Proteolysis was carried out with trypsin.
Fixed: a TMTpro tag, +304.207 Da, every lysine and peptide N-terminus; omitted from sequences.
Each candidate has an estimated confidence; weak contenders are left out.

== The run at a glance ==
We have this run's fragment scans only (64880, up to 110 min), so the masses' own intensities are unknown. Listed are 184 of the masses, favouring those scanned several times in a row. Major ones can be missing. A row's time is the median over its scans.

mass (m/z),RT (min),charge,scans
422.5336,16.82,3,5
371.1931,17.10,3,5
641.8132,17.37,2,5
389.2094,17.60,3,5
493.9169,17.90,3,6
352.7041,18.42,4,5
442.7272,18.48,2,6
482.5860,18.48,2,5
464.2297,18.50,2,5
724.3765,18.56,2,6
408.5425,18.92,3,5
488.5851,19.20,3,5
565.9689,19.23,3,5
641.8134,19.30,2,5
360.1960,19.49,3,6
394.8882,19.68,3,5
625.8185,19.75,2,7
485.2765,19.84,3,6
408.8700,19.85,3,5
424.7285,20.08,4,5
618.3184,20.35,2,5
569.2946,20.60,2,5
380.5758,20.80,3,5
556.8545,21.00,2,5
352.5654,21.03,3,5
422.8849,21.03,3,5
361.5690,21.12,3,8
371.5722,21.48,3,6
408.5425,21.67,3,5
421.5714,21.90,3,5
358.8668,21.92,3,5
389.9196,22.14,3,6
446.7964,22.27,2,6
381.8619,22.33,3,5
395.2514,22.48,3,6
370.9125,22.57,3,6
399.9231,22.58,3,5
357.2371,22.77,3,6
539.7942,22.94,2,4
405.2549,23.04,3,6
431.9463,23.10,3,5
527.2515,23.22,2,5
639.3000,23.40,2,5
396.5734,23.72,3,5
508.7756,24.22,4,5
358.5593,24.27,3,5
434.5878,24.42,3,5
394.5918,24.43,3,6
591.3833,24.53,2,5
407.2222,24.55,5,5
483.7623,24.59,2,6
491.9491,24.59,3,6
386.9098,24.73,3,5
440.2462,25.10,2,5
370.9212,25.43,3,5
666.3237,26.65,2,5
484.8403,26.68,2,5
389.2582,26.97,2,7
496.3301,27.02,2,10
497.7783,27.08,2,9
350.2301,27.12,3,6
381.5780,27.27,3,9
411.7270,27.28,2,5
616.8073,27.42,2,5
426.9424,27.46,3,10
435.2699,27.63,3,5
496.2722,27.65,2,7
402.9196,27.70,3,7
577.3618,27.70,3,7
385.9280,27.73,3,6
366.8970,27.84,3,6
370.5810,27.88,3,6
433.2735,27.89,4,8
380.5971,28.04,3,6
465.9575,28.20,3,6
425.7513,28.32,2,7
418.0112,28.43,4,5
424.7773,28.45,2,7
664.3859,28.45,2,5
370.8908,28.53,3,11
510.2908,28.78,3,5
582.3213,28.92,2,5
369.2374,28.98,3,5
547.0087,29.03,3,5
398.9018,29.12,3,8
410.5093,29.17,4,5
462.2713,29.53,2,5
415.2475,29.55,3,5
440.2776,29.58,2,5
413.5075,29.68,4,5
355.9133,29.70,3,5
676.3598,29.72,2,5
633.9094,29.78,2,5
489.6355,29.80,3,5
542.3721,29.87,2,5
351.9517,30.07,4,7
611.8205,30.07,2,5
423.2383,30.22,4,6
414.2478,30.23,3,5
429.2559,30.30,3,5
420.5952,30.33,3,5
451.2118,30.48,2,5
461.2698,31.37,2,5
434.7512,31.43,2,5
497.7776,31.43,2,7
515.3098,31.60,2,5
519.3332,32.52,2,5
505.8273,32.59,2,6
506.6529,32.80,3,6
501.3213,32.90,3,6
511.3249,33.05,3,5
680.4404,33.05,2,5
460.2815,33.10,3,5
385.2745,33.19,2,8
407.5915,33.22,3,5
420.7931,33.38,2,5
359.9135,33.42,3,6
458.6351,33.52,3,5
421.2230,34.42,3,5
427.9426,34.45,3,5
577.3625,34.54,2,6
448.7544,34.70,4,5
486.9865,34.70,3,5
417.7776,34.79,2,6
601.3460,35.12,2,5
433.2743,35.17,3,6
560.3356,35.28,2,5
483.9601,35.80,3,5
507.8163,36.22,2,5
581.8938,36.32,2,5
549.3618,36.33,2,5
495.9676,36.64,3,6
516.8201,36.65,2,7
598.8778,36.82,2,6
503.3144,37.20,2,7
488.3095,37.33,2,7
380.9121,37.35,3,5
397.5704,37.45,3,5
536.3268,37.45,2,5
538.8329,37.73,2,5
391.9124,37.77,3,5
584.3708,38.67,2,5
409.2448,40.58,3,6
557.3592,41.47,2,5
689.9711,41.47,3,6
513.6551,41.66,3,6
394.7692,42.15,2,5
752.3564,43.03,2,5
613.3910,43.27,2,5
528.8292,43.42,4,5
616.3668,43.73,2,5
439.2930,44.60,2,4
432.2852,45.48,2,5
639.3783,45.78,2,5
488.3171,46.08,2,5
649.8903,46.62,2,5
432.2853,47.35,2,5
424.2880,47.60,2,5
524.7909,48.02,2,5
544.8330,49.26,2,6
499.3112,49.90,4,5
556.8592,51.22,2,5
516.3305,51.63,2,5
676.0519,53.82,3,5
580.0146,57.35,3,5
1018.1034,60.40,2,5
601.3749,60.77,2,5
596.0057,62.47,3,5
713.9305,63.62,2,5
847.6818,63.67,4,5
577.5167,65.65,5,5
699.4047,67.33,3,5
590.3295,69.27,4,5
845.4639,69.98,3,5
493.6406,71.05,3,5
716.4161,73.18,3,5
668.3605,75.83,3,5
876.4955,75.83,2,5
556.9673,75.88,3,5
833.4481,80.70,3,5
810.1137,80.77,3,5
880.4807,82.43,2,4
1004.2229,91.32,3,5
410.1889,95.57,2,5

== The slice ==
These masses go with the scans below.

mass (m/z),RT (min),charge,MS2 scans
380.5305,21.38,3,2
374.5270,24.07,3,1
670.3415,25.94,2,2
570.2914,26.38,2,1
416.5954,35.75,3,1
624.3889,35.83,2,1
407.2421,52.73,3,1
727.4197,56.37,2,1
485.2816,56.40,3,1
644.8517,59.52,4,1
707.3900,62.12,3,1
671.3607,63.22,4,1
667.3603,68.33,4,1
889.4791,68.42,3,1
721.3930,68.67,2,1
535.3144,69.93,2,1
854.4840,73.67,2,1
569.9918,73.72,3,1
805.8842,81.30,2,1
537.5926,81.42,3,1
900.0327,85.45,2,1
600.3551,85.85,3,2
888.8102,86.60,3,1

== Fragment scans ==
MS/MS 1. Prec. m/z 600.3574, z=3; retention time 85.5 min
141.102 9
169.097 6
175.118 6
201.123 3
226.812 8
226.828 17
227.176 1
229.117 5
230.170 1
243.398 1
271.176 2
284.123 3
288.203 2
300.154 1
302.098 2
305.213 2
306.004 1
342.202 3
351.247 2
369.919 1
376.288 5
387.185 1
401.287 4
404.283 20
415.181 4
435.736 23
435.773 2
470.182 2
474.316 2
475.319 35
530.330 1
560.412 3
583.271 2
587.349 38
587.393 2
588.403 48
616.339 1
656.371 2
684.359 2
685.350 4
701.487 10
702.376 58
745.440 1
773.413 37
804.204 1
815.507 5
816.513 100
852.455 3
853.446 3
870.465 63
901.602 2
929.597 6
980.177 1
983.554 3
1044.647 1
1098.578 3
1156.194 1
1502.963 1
Suggested sequence: VALLDIPAN[Deamidated]GEIIR
Probability: 99%
Peak annotations: 141.102 [internal PA-CO] | 169.097 [internal PA] | 175.118 [y1] | 201.123 [internal LD-CO] | 227.176 [internal LL] | 229.117 [internal LD] | 271.176 [y2-NH3] | 284.123 [internal PAN[Deamidated]] | 288.203 [y2] | 300.154 [internal GEI] | 302.098 [internal N[Deamidated]GE] | 305.213 [intact tag] | 342.202 [internal LLD] | 376.288 [a1] | 401.287 [y3] | 404.283 [b1] | 415.181 [internal N[Deamidated]GEI] | 435.736 [y8²⁺] | 475.319 [b2] | 530.330 [y4] | 560.412 [a3] | 583.271 [internal PAN[Deamidated]GEI] | 587.349 [y5] | 588.403 [b3] | 685.350 [y6-NH3] | 701.487 [b4] | 702.376 [y6] | 773.413 [y7] | 816.513 [b5] | 852.455 [y8-H2O] | 853.446 [y8-NH3] | 870.465 [y8] | 901.602 [a6] | 929.597 [b6] | 983.554 [y9] | 1098.578 [y10]

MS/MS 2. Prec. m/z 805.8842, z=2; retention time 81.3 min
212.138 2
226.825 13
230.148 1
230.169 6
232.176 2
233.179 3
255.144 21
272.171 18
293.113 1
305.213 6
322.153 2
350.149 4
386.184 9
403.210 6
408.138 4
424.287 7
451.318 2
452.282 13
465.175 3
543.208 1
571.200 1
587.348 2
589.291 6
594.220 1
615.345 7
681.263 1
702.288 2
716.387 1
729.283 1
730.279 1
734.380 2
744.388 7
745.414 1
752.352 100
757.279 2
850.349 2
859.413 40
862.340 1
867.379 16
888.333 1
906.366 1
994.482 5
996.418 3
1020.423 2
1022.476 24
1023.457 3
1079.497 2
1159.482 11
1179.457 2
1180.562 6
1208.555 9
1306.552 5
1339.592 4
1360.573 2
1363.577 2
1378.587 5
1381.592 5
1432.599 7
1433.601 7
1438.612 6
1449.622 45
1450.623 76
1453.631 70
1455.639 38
Suggested sequence: FYEDYWMPR
Probability: 99%
Peak annotations: 255.144 [y2-NH3] | 272.171 [y2] | 293.113 [internal YE] | 305.213 [intact tag] | 322.153 [internal YW-CO] | 350.149 [internal YW] | 386.184 [y3-NH3] | 403.210 [y3] | 408.138 [internal YED] | 424.287 [a1] | 452.282 [b1] | 465.175 [internal DYW] | 571.200 [internal YEDY] | 587.348 [a2] | 589.291 [y4] | 594.220 [internal EDYW] | 615.345 [b2] | 716.387 [a3] | 744.388 [b3] | 752.352 [y5] | 850.349 [y6-NH3] | 859.413 [b4] | 867.379 [y6] | 994.482 [a5] | 996.418 [y7] | 1022.476 [b5] | 1159.482 [y8] | 1180.562 [a6] | 1208.555 [b6] | 1339.592 [b7]

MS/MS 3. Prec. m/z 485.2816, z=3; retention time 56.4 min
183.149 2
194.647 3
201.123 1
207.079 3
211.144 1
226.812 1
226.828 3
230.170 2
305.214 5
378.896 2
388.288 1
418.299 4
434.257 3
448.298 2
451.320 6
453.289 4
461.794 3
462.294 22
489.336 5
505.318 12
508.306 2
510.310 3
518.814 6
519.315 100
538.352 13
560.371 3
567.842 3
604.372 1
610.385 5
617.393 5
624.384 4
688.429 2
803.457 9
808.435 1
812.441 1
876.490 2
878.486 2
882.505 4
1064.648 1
Suggested sequence: EGKNPLMG
Probability: 95%
Peak annotations: 183.149 [internal PL-CO] | 207.079 [y2] | 211.144 [internal PL] | 305.214 [intact tag] | 434.257 [b1] | 453.289 [b3-H2O²⁺] | 462.294 [b3²⁺] | 510.310 [b4-H2O²⁺] | 519.315 [b4²⁺] | 567.842 [b5²⁺] | 604.372 [internal GKN] | 624.384 [b6²⁺]
Probable co-eluting peptide: IAAGADISK [z=3] - 451.320 [y1] | 489.336 [b2] | 538.352 [y2] | 560.371 [b3] | 617.393 [b4] | 688.429 [b5] | 803.457 [b6]

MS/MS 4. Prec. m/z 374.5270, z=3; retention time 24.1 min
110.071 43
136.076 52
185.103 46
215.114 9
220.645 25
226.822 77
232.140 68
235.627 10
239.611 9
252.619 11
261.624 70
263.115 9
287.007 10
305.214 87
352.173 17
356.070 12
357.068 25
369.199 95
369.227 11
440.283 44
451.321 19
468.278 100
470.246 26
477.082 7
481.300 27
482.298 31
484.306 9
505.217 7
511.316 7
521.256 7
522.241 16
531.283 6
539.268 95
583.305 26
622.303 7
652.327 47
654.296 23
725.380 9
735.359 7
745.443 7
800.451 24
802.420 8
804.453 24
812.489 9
Suggested sequence: YDS[Dehydrated]THGR
Probability: 90%
Peak annotations: 110.071 [imm. H] | 136.076 [imm. Y] | 185.103 [y3²⁺] | 215.114 [y2-NH3] | 232.140 [y2] | 235.627 [y4²⁺] | 261.624 [y5-NH3²⁺] | 305.214 [intact tag] | 352.173 [y3-NH3] | 369.199 [y3] | 440.283 [a1] | 468.278 [b1] | 470.246 [y4] | 521.256 [y5-H2O] | 522.241 [y5-NH3] | 539.268 [y5] | 583.305 [b2] | 652.327 [b3] | 654.296 [y6] | 735.359 [b4-H2O]

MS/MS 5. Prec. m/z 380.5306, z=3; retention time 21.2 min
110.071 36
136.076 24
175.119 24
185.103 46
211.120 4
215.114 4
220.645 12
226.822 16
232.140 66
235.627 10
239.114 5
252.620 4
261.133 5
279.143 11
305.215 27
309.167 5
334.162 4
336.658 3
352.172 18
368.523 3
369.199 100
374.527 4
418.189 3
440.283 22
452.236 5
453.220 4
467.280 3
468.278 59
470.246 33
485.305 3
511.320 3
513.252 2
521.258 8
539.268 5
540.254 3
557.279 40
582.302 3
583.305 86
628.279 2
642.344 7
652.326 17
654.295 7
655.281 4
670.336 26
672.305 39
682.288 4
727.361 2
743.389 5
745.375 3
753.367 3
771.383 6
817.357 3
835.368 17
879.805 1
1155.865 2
Against scan 4, the neutral mass is about 18.01 Da heavier. The peaks in common include that scan's b1, b2, y2, y3, y3²⁺, y4 and y4²⁺. Shifted by that mass: scan 4's b3 to 670.336, y5 to 557.279, y6 to 672.305.
Suggested sequence: YDSTHGR
Probability: 99%
Peak annotations: 110.071 [imm. H] | 136.076 [imm. Y] | 175.119 [y1] | 185.103 [y3²⁺] | 211.120 [internal TH-CO] | 215.114 [y2-NH3] | 232.140 [y2] | 235.627 [y4²⁺] | 239.114 [internal TH] | 279.143 [y5²⁺] | 305.215 [intact tag] | 336.658 [y6²⁺] | 352.172 [y3-NH3] | 369.199 [y3] | 374.527 [precursor-H2O³⁺] | 440.283 [a1] | 452.236 [y4-H2O] | 453.220 [y4-NH3] | 468.278 [b1] | 470.246 [y4] | 539.268 [y5-H2O] | 540.254 [y5-NH3] | 557.279 [y5] | 583.305 [b2] | 642.344 [a3] | 652.326 [b3-H2O] | 654.295 [y6-H2O] | 655.281 [y6-NH3] | 670.336 [b3] | 672.305 [y6] | 743.389 [a4] | 753.367 [b4-H2O] | 771.383 [b4]

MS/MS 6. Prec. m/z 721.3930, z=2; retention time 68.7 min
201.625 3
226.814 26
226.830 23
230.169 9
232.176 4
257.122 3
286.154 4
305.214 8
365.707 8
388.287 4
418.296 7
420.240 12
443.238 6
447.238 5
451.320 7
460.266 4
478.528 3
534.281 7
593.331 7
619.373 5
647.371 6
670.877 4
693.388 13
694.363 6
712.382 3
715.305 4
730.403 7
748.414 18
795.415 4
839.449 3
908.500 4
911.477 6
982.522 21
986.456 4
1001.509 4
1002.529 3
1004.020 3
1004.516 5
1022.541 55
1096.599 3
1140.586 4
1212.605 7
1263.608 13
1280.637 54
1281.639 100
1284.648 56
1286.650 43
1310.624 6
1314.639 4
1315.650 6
Suggested sequence: DNLTYAWVR
Probability: 99%
Peak annotations: 305.214 [intact tag] | 420.240 [b1] | 443.238 [y3-NH3] | 460.266 [y3] | 534.281 [b2] | 619.373 [a3] | 647.371 [b3] | 694.363 [y5] | 712.382 [precursor-H2O²⁺] | 730.403 [b4-H2O] | 748.414 [b4] | 795.415 [y6] | 908.500 [y7] | 911.477 [b5] | 982.522 [b6] | 1022.541 [y8]

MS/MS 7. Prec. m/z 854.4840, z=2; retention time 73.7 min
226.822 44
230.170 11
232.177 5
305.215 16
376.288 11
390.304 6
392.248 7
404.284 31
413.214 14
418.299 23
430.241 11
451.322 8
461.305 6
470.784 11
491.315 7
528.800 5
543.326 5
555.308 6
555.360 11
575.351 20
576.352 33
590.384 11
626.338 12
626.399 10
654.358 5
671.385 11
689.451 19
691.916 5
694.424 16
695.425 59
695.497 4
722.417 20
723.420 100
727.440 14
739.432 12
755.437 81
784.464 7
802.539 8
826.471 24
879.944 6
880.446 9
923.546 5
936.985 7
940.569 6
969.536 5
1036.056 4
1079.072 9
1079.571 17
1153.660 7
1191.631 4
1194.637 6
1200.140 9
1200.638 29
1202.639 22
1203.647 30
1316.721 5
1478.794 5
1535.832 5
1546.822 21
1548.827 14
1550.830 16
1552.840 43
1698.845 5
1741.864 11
Suggested sequence: SYAIDPITLPSAR
Probability: 90%
Peak annotations: 305.215 [intact tag] | 392.248 [b1] | 413.214 [y4-NH3] | 430.241 [y4] | 543.326 [y5] | 555.308 [b2] | 739.432 [b4] | 969.536 [y9] | 1153.660 [y11] | 1316.721 [y12]

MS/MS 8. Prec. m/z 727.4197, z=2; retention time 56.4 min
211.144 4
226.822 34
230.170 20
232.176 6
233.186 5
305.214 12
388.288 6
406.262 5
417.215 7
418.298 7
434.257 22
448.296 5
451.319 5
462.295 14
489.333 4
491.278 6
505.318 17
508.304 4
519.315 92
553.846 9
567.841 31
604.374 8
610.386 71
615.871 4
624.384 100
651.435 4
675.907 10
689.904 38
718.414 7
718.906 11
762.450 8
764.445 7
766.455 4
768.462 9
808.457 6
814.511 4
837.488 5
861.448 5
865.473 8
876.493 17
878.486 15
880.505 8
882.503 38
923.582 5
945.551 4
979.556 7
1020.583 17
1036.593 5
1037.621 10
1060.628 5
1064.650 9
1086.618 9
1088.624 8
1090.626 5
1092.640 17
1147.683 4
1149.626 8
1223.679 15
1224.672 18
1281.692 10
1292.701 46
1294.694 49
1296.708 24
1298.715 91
The same neutral mass as scan 3, at another charge and at about the same time. Recurring here: scan 3's b1, b4²⁺, b5²⁺ and b6²⁺.
Suggested sequence: EGKNPLMG
Probability: 99%
Peak annotations: 305.214 [intact tag] | 406.262 [a1] | 417.215 [y4] | 434.257 [b1] | 491.278 [b2] | 519.315 [b4²⁺] | 567.841 [b5²⁺] | 604.374 [internal GKN] | 615.871 [b6-NH3²⁺] | 624.384 [b6²⁺] | 689.904 [b7²⁺] | 718.414 [precursor-H2O²⁺] | 718.906 [precursor-NH3²⁺] | 923.582 [b3] | 1020.583 [y7] | 1037.621 [b4]

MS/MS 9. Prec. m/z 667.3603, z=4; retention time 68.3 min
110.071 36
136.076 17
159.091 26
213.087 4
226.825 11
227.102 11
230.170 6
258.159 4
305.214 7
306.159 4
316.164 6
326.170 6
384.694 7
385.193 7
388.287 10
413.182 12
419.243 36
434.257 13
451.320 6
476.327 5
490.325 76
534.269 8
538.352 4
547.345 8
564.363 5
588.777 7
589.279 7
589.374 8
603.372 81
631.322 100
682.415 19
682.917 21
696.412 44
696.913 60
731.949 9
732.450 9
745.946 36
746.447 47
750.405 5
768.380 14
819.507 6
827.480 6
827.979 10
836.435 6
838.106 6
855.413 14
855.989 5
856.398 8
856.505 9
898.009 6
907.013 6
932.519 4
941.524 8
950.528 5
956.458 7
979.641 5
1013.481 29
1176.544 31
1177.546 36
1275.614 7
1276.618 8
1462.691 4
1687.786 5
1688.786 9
Suggested sequence: ELKPEWVYGTSHPDIMR
Probability: 99%
Peak annotations: 110.071 [imm. H] | 136.076 [imm. Y] | 159.091 [imm. W] | 213.087 [internal PD] | 227.102 [internal PE] | 305.214 [intact tag] | 306.159 [y2] | 316.164 [y5²⁺] | 326.170 [internal PDI] | 384.694 [y6²⁺] | 413.182 [internal PEW] | 419.243 [y3] | 434.257 [b1] | 490.325 [b3²⁺] | 534.269 [y4] | 547.345 [b2] | 588.777 [y10²⁺] | 589.279 [y10²⁺ iso1] | 603.372 [b5²⁺] | 631.322 [y5] | 696.412 [b6²⁺] | 696.913 [b6²⁺ iso1] | 745.946 [b7²⁺] | 746.447 [b7²⁺ iso1] | 768.380 [y6] | 827.480 [b8²⁺] | 827.979 [b8²⁺ iso1] | 855.413 [y7] | 855.989 [b9²⁺] | 956.458 [y8] | 979.641 [b3] | 1013.481 [y9] | 1176.544 [y10] | 1177.546 [y10 iso1] | 1275.614 [y11] | 1276.618 [y11 iso1] | 1687.786 [y14] | 1688.786 [y14 iso1]

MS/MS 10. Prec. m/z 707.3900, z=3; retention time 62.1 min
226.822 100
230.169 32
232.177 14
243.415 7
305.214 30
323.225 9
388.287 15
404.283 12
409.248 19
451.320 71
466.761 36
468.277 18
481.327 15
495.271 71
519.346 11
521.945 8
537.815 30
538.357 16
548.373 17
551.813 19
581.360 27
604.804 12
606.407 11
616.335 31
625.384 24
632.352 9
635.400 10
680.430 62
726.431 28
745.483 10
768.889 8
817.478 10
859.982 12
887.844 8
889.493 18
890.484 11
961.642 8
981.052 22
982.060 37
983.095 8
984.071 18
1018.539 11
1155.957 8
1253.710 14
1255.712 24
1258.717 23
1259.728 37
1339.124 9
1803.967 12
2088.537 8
Suggested sequence: YLVHDGLEYTSSK
Probability: 99%
Peak annotations: 305.214 [intact tag] | 409.248 [b4²⁺] | 451.320 [y1] | 466.761 [b5²⁺] | 468.277 [b1] | 495.271 [b6²⁺] | 538.357 [y2] | 551.813 [b7²⁺] | 581.360 [b2] | 616.335 [b8²⁺] | 625.384 [y3] | 680.430 [b3] | 726.431 [y4] | 889.493 [y5] | 1018.539 [y6]

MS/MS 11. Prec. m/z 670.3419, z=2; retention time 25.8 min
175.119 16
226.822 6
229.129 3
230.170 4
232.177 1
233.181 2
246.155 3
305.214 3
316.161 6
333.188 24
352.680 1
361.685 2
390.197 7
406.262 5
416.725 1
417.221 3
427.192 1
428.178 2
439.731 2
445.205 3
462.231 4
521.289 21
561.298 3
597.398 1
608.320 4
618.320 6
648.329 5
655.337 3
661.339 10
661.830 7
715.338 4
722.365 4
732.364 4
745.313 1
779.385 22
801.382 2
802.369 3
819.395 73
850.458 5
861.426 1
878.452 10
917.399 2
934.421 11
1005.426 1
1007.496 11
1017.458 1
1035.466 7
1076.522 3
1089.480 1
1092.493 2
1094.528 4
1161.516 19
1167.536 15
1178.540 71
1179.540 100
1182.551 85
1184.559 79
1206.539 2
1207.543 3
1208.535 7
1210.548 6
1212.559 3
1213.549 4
Suggested sequence: TDSNGVESAR
Probability: 99%
Peak annotations: 175.119 [y1] | 229.129 [y2-NH3] | 246.155 [y2] | 305.214 [intact tag] | 316.161 [y3-NH3] | 333.188 [y3] | 406.262 [b1] | 445.205 [y4-NH3] | 462.231 [y4] | 521.289 [b2] | 561.298 [y5] | 608.320 [b3] | 618.320 [y6] | 661.339 [precursor-H2O²⁺] | 661.830 [precursor-NH3²⁺] | 715.338 [y7-NH3] | 722.365 [b4] | 732.364 [y7] | 779.385 [b5] | 801.382 [y8-H2O] | 802.369 [y8-NH3] | 819.395 [y8] | 850.458 [a6] | 861.426 [b6-NH3] | 878.452 [b6] | 917.399 [y9-NH3] | 934.421 [y9] | 1007.496 [b7] | 1076.522 [b8-H2O] | 1094.528 [b8]

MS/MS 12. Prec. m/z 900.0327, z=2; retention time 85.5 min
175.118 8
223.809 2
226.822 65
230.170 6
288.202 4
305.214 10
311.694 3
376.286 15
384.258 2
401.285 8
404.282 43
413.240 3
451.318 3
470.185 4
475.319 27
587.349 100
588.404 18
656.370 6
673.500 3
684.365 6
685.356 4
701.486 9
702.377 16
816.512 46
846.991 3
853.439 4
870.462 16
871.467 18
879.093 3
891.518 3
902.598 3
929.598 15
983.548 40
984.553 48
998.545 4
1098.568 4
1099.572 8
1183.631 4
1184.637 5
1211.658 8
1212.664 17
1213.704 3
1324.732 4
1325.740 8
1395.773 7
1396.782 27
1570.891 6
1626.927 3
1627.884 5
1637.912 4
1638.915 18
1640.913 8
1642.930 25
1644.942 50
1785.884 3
The same neutral mass as scan 1, in a different charge state and at about the same time. Recurring here: scan 1's y1, y2, y3, y5, y6, y8, y9 and y10.
Suggested sequence: VALLDIPAN[Deamidated]GEIIR
Probability: 99%
Peak annotations: 175.118 [y1] | 288.202 [y2] | 305.214 [intact tag] | 376.286 [a1] | 384.258 [y3-NH3] | 401.285 [y3] | 404.282 [b1] | 413.240 [internal ALLD] | 470.185 [internal PAN[Deamidated]GE] | 475.319 [b2] | 587.349 [y5] | 588.404 [b3] | 684.365 [y6-H2O] | 701.486 [b4] | 702.377 [y6] | 816.512 [b5] | 853.439 [y8-NH3] | 870.462 [y8] | 871.467 [y8 iso1] | 891.518 [precursor-NH3²⁺] | 929.598 [b6] | 983.548 [y9] | 984.553 [y9 iso1] | 1098.568 [y10] | 1211.658 [y11] | 1324.732 [y12] | 1395.773 [y13]

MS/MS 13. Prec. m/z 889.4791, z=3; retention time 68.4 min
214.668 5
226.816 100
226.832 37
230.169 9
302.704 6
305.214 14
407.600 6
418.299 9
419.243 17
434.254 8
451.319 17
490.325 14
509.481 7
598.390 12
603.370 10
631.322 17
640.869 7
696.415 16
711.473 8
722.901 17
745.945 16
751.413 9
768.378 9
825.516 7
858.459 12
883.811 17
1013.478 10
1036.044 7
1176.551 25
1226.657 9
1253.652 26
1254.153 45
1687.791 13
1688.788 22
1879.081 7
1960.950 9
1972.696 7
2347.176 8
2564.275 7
Same neutral mass as scan 9, at another charge and at about the same time. Shared peaks include that scan's b6²⁺, b7²⁺, y3, y5, y6, y9, y10 and y14.
Suggested sequence: ELKPEWVYGTSHPDIMR
Probability: 99%
Peak annotations: 305.214 [intact tag] | 419.243 [y3] | 434.254 [b1] | 490.325 [b3²⁺] | 603.370 [b5²⁺] | 631.322 [y5] | 696.415 [b6²⁺] | 745.945 [b7²⁺] | 768.378 [y6] | 883.811 [precursor-NH3³⁺] | 1013.478 [y9] | 1176.551 [y10] | 1687.791 [y14] | 1688.788 [y14 iso1]

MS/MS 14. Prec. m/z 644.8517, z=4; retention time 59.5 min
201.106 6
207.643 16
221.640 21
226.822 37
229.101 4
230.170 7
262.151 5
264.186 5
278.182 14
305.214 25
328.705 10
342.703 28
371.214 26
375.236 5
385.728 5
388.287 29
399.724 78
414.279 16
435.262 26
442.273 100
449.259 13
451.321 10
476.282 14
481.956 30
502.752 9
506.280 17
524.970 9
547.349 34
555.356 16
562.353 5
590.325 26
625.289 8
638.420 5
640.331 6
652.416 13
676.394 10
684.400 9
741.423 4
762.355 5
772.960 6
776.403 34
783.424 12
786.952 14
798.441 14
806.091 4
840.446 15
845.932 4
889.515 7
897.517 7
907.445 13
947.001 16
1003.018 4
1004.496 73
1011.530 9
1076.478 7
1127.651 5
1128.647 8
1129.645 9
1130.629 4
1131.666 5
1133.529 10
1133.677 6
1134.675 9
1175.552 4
Suggested sequence: HLEGGVNKEPMWNTISR
Probability: 99%
Peak annotations: 201.106 [internal PM-CO] | 221.640 [b1²⁺] | 229.101 [internal PM] | 262.151 [y2] | 278.182 [b2²⁺] | 305.214 [intact tag] | 342.703 [b3²⁺] | 371.214 [b4²⁺] | 375.236 [y3] | 399.724 [b5²⁺] | 414.279 [a1] | 442.273 [b1] | 449.259 [b6²⁺] | 476.282 [y4] | 481.956 [b8³⁺] | 502.752 [y8²⁺] | 506.280 [b7²⁺] | 524.970 [b9³⁺] | 547.349 [internal NK] | 555.356 [b2] | 562.353 [internal KE] | 590.325 [y5] | 676.394 [internal NKE] | 684.400 [b3] | 741.423 [b4] | 776.403 [y6] | 783.424 [y10²⁺] | 786.952 [b9²⁺] | 798.441 [b5] | 840.446 [y11²⁺] | 897.517 [b6] | 907.445 [y7] | 947.001 [y14²⁺] | 1004.496 [y8] | 1011.530 [y15²⁺] | 1133.529 [y9]

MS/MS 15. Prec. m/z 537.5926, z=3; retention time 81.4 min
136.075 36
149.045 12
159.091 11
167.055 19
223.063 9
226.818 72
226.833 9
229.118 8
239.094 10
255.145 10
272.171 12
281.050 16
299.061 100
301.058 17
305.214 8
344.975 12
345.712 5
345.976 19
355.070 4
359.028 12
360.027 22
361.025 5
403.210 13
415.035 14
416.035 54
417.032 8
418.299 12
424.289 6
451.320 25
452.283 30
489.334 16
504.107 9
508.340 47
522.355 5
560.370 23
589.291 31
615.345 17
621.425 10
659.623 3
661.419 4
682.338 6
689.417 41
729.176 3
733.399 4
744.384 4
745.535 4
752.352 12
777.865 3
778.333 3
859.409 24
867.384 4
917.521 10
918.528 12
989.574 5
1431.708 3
Same neutral mass as scan 2, at another charge and at about the same time. The peaks in common include scan 2's b2, b3, b4, y2, y3, y4, y5 and y6.
Suggested sequence: FYEDYWMPR
Probability: 99%
Peak annotations: 136.075 [imm. Y] | 159.091 [imm. W] | 255.145 [y2-NH3] | 272.171 [y2] | 305.214 [intact tag] | 403.210 [y3] | 424.289 [a1] | 452.283 [b1] | 589.291 [y4] | 615.345 [b2] | 744.384 [b3] | 752.352 [y5] | 859.409 [b4] | 867.384 [y6]

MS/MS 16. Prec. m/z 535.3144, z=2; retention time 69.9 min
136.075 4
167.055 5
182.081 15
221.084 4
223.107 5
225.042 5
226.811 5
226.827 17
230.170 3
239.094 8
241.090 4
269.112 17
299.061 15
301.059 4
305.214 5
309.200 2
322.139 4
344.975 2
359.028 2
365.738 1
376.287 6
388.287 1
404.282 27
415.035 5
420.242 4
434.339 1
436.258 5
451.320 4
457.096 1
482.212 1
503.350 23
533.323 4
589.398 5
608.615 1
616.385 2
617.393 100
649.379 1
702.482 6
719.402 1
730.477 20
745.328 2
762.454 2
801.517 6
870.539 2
Suggested sequence: VVNIASY
Probability: 99%
Peak annotations: 136.075 [imm. Y] | 182.081 [y1] | 269.112 [y2] | 305.214 [intact tag] | 322.139 [y3-H2O] | 376.287 [a1] | 404.282 [b1] | 503.350 [b2] | 589.398 [a3] | 617.393 [b3] | 702.482 [a4] | 730.477 [b4] | 801.517 [b5] | 870.539 [b6-H2O]

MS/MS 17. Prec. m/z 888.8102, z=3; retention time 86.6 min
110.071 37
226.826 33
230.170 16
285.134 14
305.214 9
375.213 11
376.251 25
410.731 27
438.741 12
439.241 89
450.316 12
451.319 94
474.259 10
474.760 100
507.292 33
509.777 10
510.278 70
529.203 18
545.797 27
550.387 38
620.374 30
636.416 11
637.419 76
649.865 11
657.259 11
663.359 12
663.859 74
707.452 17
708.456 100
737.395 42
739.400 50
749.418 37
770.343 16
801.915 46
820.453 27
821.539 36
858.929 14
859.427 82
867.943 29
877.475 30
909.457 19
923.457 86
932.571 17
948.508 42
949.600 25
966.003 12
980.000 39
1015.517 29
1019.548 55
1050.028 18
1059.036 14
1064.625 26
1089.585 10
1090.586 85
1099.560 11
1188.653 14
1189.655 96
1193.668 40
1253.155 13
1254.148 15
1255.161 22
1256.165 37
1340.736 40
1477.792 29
Suggested sequence: no confident match
Part of the spectrum fits: AMIEAGAAAVHFEDQLASVK [z=3] - 451.319 [y1] | 507.292 [b2] | 550.387 [y2] | 620.374 [b3] | 637.419 [y3] | 708.456 [y4] | 749.418 [b4] | 820.453 [b5] | 821.539 [y5] | 877.475 [b6] | 948.508 [b7] | 949.600 [y6] | 1019.548 [b8] | 1064.625 [y7] | 1090.586 [b9] | 1189.655 [b10] | 1193.668 [y8] | 1340.736 [y9] | 1477.792 [y10]

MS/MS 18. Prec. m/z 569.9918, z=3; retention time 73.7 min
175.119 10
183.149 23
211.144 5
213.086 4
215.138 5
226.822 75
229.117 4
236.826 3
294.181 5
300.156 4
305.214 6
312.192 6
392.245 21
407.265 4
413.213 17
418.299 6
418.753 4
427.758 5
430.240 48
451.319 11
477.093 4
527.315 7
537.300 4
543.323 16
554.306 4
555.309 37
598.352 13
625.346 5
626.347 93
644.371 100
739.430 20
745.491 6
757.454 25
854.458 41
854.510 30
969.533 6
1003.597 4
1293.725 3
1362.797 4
The same neutral mass as scan 7, in a different charge state and at about the same time. Shared peaks include scan 7's b1, b2, b4, y4, y5 and y9.
Suggested sequence: SYAIDPITLPSAR
Probability: 99%
Peak annotations: 175.119 [y1] | 183.149 [internal PI-CO] | 211.144 [internal PI] | 213.086 [internal DP] | 215.138 [internal IT] | 229.117 [internal ID] | 294.181 [internal PIT-H2O] | 300.156 [internal AID] | 305.214 [intact tag] | 312.192 [internal PIT] | 392.245 [b1] | 413.213 [y4-NH3] | 418.753 [y8-H2O²⁺] | 427.758 [y8²⁺] | 430.240 [y4] | 527.315 [a2] | 537.300 [b2-H2O] | 543.323 [y5] | 555.309 [b2] | 598.352 [a3] | 626.347 [b3] | 644.371 [y6] | 739.430 [b4] | 757.454 [y7] | 854.458 [b5] | 854.510 [y8] | 969.533 [y9]

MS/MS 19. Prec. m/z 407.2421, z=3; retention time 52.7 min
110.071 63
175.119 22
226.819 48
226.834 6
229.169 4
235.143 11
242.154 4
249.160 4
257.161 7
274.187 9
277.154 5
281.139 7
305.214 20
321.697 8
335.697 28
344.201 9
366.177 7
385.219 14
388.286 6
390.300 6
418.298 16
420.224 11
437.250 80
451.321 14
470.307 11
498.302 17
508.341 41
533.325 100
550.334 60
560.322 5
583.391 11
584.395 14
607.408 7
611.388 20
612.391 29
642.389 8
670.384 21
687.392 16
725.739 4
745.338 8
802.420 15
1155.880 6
Suggested sequence: LDHIYVR
Probability: 99%
Peak annotations: 110.071 [imm. H] | 175.119 [y1] | 249.160 [internal IY-CO] | 257.161 [y2-NH3] | 274.187 [y2] | 277.154 [internal IY] | 305.214 [intact tag] | 335.697 [b3²⁺] | 344.201 [y5²⁺] | 366.177 [internal DHI] | 390.300 [a1] | 418.298 [b1] | 420.224 [y3-NH3] | 437.250 [y3] | 533.325 [b2] | 550.334 [y4] | 642.389 [a3] | 670.384 [b3] | 687.392 [y5] | 802.420 [y6]

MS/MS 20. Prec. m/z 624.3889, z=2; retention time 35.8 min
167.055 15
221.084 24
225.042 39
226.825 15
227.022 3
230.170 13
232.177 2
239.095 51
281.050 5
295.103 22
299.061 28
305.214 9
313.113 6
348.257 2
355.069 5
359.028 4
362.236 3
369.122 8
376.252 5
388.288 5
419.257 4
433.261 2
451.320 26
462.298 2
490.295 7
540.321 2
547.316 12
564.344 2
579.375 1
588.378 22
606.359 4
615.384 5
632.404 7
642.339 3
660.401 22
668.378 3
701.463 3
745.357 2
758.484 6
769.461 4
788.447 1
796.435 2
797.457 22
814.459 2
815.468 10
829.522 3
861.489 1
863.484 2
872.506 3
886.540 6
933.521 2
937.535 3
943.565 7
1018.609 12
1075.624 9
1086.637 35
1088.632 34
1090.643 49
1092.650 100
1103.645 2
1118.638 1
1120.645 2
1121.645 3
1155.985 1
Suggested sequence: GGAGLHK
Probability: 99%
Peak annotations: 305.214 [intact tag] | 362.236 [b1] | 419.257 [b2] | 451.320 [y1] | 462.298 [a3] | 490.295 [b3] | 547.316 [b4] | 588.378 [y2] | 615.384 [precursor-H2O²⁺] | 632.404 [a5] | 660.401 [b5] | 701.463 [y3] | 758.484 [y4] | 769.461 [a6] | 797.457 [b6] | 829.522 [y5] | 886.540 [y6]

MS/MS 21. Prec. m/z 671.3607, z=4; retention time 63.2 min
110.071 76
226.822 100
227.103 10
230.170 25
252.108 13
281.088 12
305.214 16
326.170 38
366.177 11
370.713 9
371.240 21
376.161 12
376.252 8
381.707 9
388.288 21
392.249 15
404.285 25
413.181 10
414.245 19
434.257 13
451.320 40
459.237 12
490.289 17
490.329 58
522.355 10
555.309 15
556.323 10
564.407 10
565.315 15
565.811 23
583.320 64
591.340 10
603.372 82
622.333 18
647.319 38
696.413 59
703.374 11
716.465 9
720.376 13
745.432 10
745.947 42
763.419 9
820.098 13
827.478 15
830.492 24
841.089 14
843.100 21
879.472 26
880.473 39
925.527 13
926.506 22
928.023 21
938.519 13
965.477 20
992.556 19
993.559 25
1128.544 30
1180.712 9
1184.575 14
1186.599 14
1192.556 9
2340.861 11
Against scan 13, this peptide measures about 16.00 Da heavier. Shared peaks include scan 13's b1, b3²⁺, b5²⁺, b6²⁺ and b7²⁺. Shifted by that mass: that scan's y5 to 647.319.
Suggested sequence: ELKPEWVYGTSHPDIM[Oxidation]R
Probability: 90%
Peak annotations: 110.071 [imm. H] | 305.214 [intact tag] | 326.170 [internal PDI] | 371.240 [y3-CH4SO] | 413.181 [internal PEW] | 434.257 [b1] | 490.329 [b3²⁺] | 583.320 [y5-CH4SO] | 603.372 [b5²⁺] | 647.319 [y5] | 696.413 [b6²⁺] | 720.376 [y6-CH4SO] | 745.947 [b7²⁺] | 827.478 [b8²⁺] | 965.477 [y9-CH4SO] | 1128.544 [y10-CH4SO]

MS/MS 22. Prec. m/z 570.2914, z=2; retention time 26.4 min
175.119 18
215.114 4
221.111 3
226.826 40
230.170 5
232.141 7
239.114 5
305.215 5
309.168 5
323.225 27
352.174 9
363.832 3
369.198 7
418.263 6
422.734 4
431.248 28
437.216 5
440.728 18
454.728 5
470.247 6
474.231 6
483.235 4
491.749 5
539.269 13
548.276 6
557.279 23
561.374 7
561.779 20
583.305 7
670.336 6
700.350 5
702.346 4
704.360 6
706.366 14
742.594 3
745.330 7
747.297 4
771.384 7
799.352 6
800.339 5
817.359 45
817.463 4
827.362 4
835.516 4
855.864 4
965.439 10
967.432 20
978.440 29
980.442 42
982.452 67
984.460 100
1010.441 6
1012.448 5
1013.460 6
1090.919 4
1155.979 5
The same neutral mass as scan 5, in a different charge state, but 5 min later. Shared peaks include that scan's b2, b3, b4, y1, y2, y3, y4 and y5.
Suggested sequence: YDSTHGR
Probability: 95%
Peak annotations: 175.119 [y1] | 215.114 [y2-NH3] | 232.141 [y2] | 305.215 [intact tag] | 352.174 [y3-NH3] | 369.198 [y3] | 454.728 [b5²⁺] | 470.247 [y4] | 474.231 [b6-H2O²⁺] | 483.235 [b6²⁺] | 539.269 [y5-H2O] | 557.279 [y5] | 561.779 [precursor-NH3²⁺] | 583.305 [b2] | 670.336 [b3] | 771.384 [b4]

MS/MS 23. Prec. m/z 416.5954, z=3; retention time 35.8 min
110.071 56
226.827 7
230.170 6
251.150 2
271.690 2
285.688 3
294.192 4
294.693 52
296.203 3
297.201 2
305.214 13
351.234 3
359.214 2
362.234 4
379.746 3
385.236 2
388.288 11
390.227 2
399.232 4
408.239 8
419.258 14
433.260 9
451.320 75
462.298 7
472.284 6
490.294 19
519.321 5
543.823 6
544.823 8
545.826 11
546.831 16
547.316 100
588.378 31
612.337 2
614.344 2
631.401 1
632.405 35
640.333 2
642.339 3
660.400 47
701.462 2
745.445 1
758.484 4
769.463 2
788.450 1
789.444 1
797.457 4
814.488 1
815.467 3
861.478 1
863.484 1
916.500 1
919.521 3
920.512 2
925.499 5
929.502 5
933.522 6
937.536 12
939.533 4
The same neutral mass as scan 20, at another charge and at about the same time. Recurring here: scan 20's b3, b4, b5, b6, y1, y2, y3 and y4.
Suggested sequence: GGAGLHK
Probability: 99%
Peak annotations: 110.071 [imm. H] | 251.150 [internal LH] | 294.693 [y2²⁺] | 305.214 [intact tag] | 351.234 [y3²⁺] | 362.234 [b1] | 379.746 [y4²⁺] | 390.227 [b6-H2O²⁺] | 399.232 [b6²⁺] | 419.258 [b2] | 451.320 [y1] | 462.298 [a3] | 472.284 [b3-H2O] | 490.294 [b3] | 519.321 [a4] | 547.316 [b4] | 588.378 [y2] | 632.405 [a5] | 660.400 [b5] | 701.462 [y3] | 758.484 [y4] | 769.463 [a6] | 797.457 [b6]

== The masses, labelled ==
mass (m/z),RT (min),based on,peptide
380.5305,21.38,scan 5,YDSTHGR
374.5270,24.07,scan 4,YDS[Dehydrated]THGR
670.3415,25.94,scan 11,TDSNGVESAR
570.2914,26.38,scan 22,YDSTHGR
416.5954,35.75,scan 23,GGAGLHK
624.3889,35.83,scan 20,GGAGLHK
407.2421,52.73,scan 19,LDHIYVR
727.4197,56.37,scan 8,EGKNPLMG
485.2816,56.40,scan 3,EGKNPLMG
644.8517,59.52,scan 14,HLEGGVNKEPMWNTISR
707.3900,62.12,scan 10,YLVHDGLEYTSSK
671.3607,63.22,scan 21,ELKPEWVYGTSHPDIM[Oxidation]R
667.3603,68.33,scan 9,ELKPEWVYGTSHPDIMR
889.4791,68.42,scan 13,ELKPEWVYGTSHPDIMR
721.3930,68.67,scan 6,DNLTYAWVR
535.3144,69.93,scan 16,VVNIASY
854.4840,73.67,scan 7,SYAIDPITLPSAR
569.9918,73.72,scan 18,SYAIDPITLPSAR
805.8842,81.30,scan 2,FYEDYWMPR
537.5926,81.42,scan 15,FYEDYWMPR
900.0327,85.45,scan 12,VALLDIPAN[Deamidated]GEIIR
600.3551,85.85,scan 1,VALLDIPAN[Deamidated]GEIIR
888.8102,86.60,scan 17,unlabelled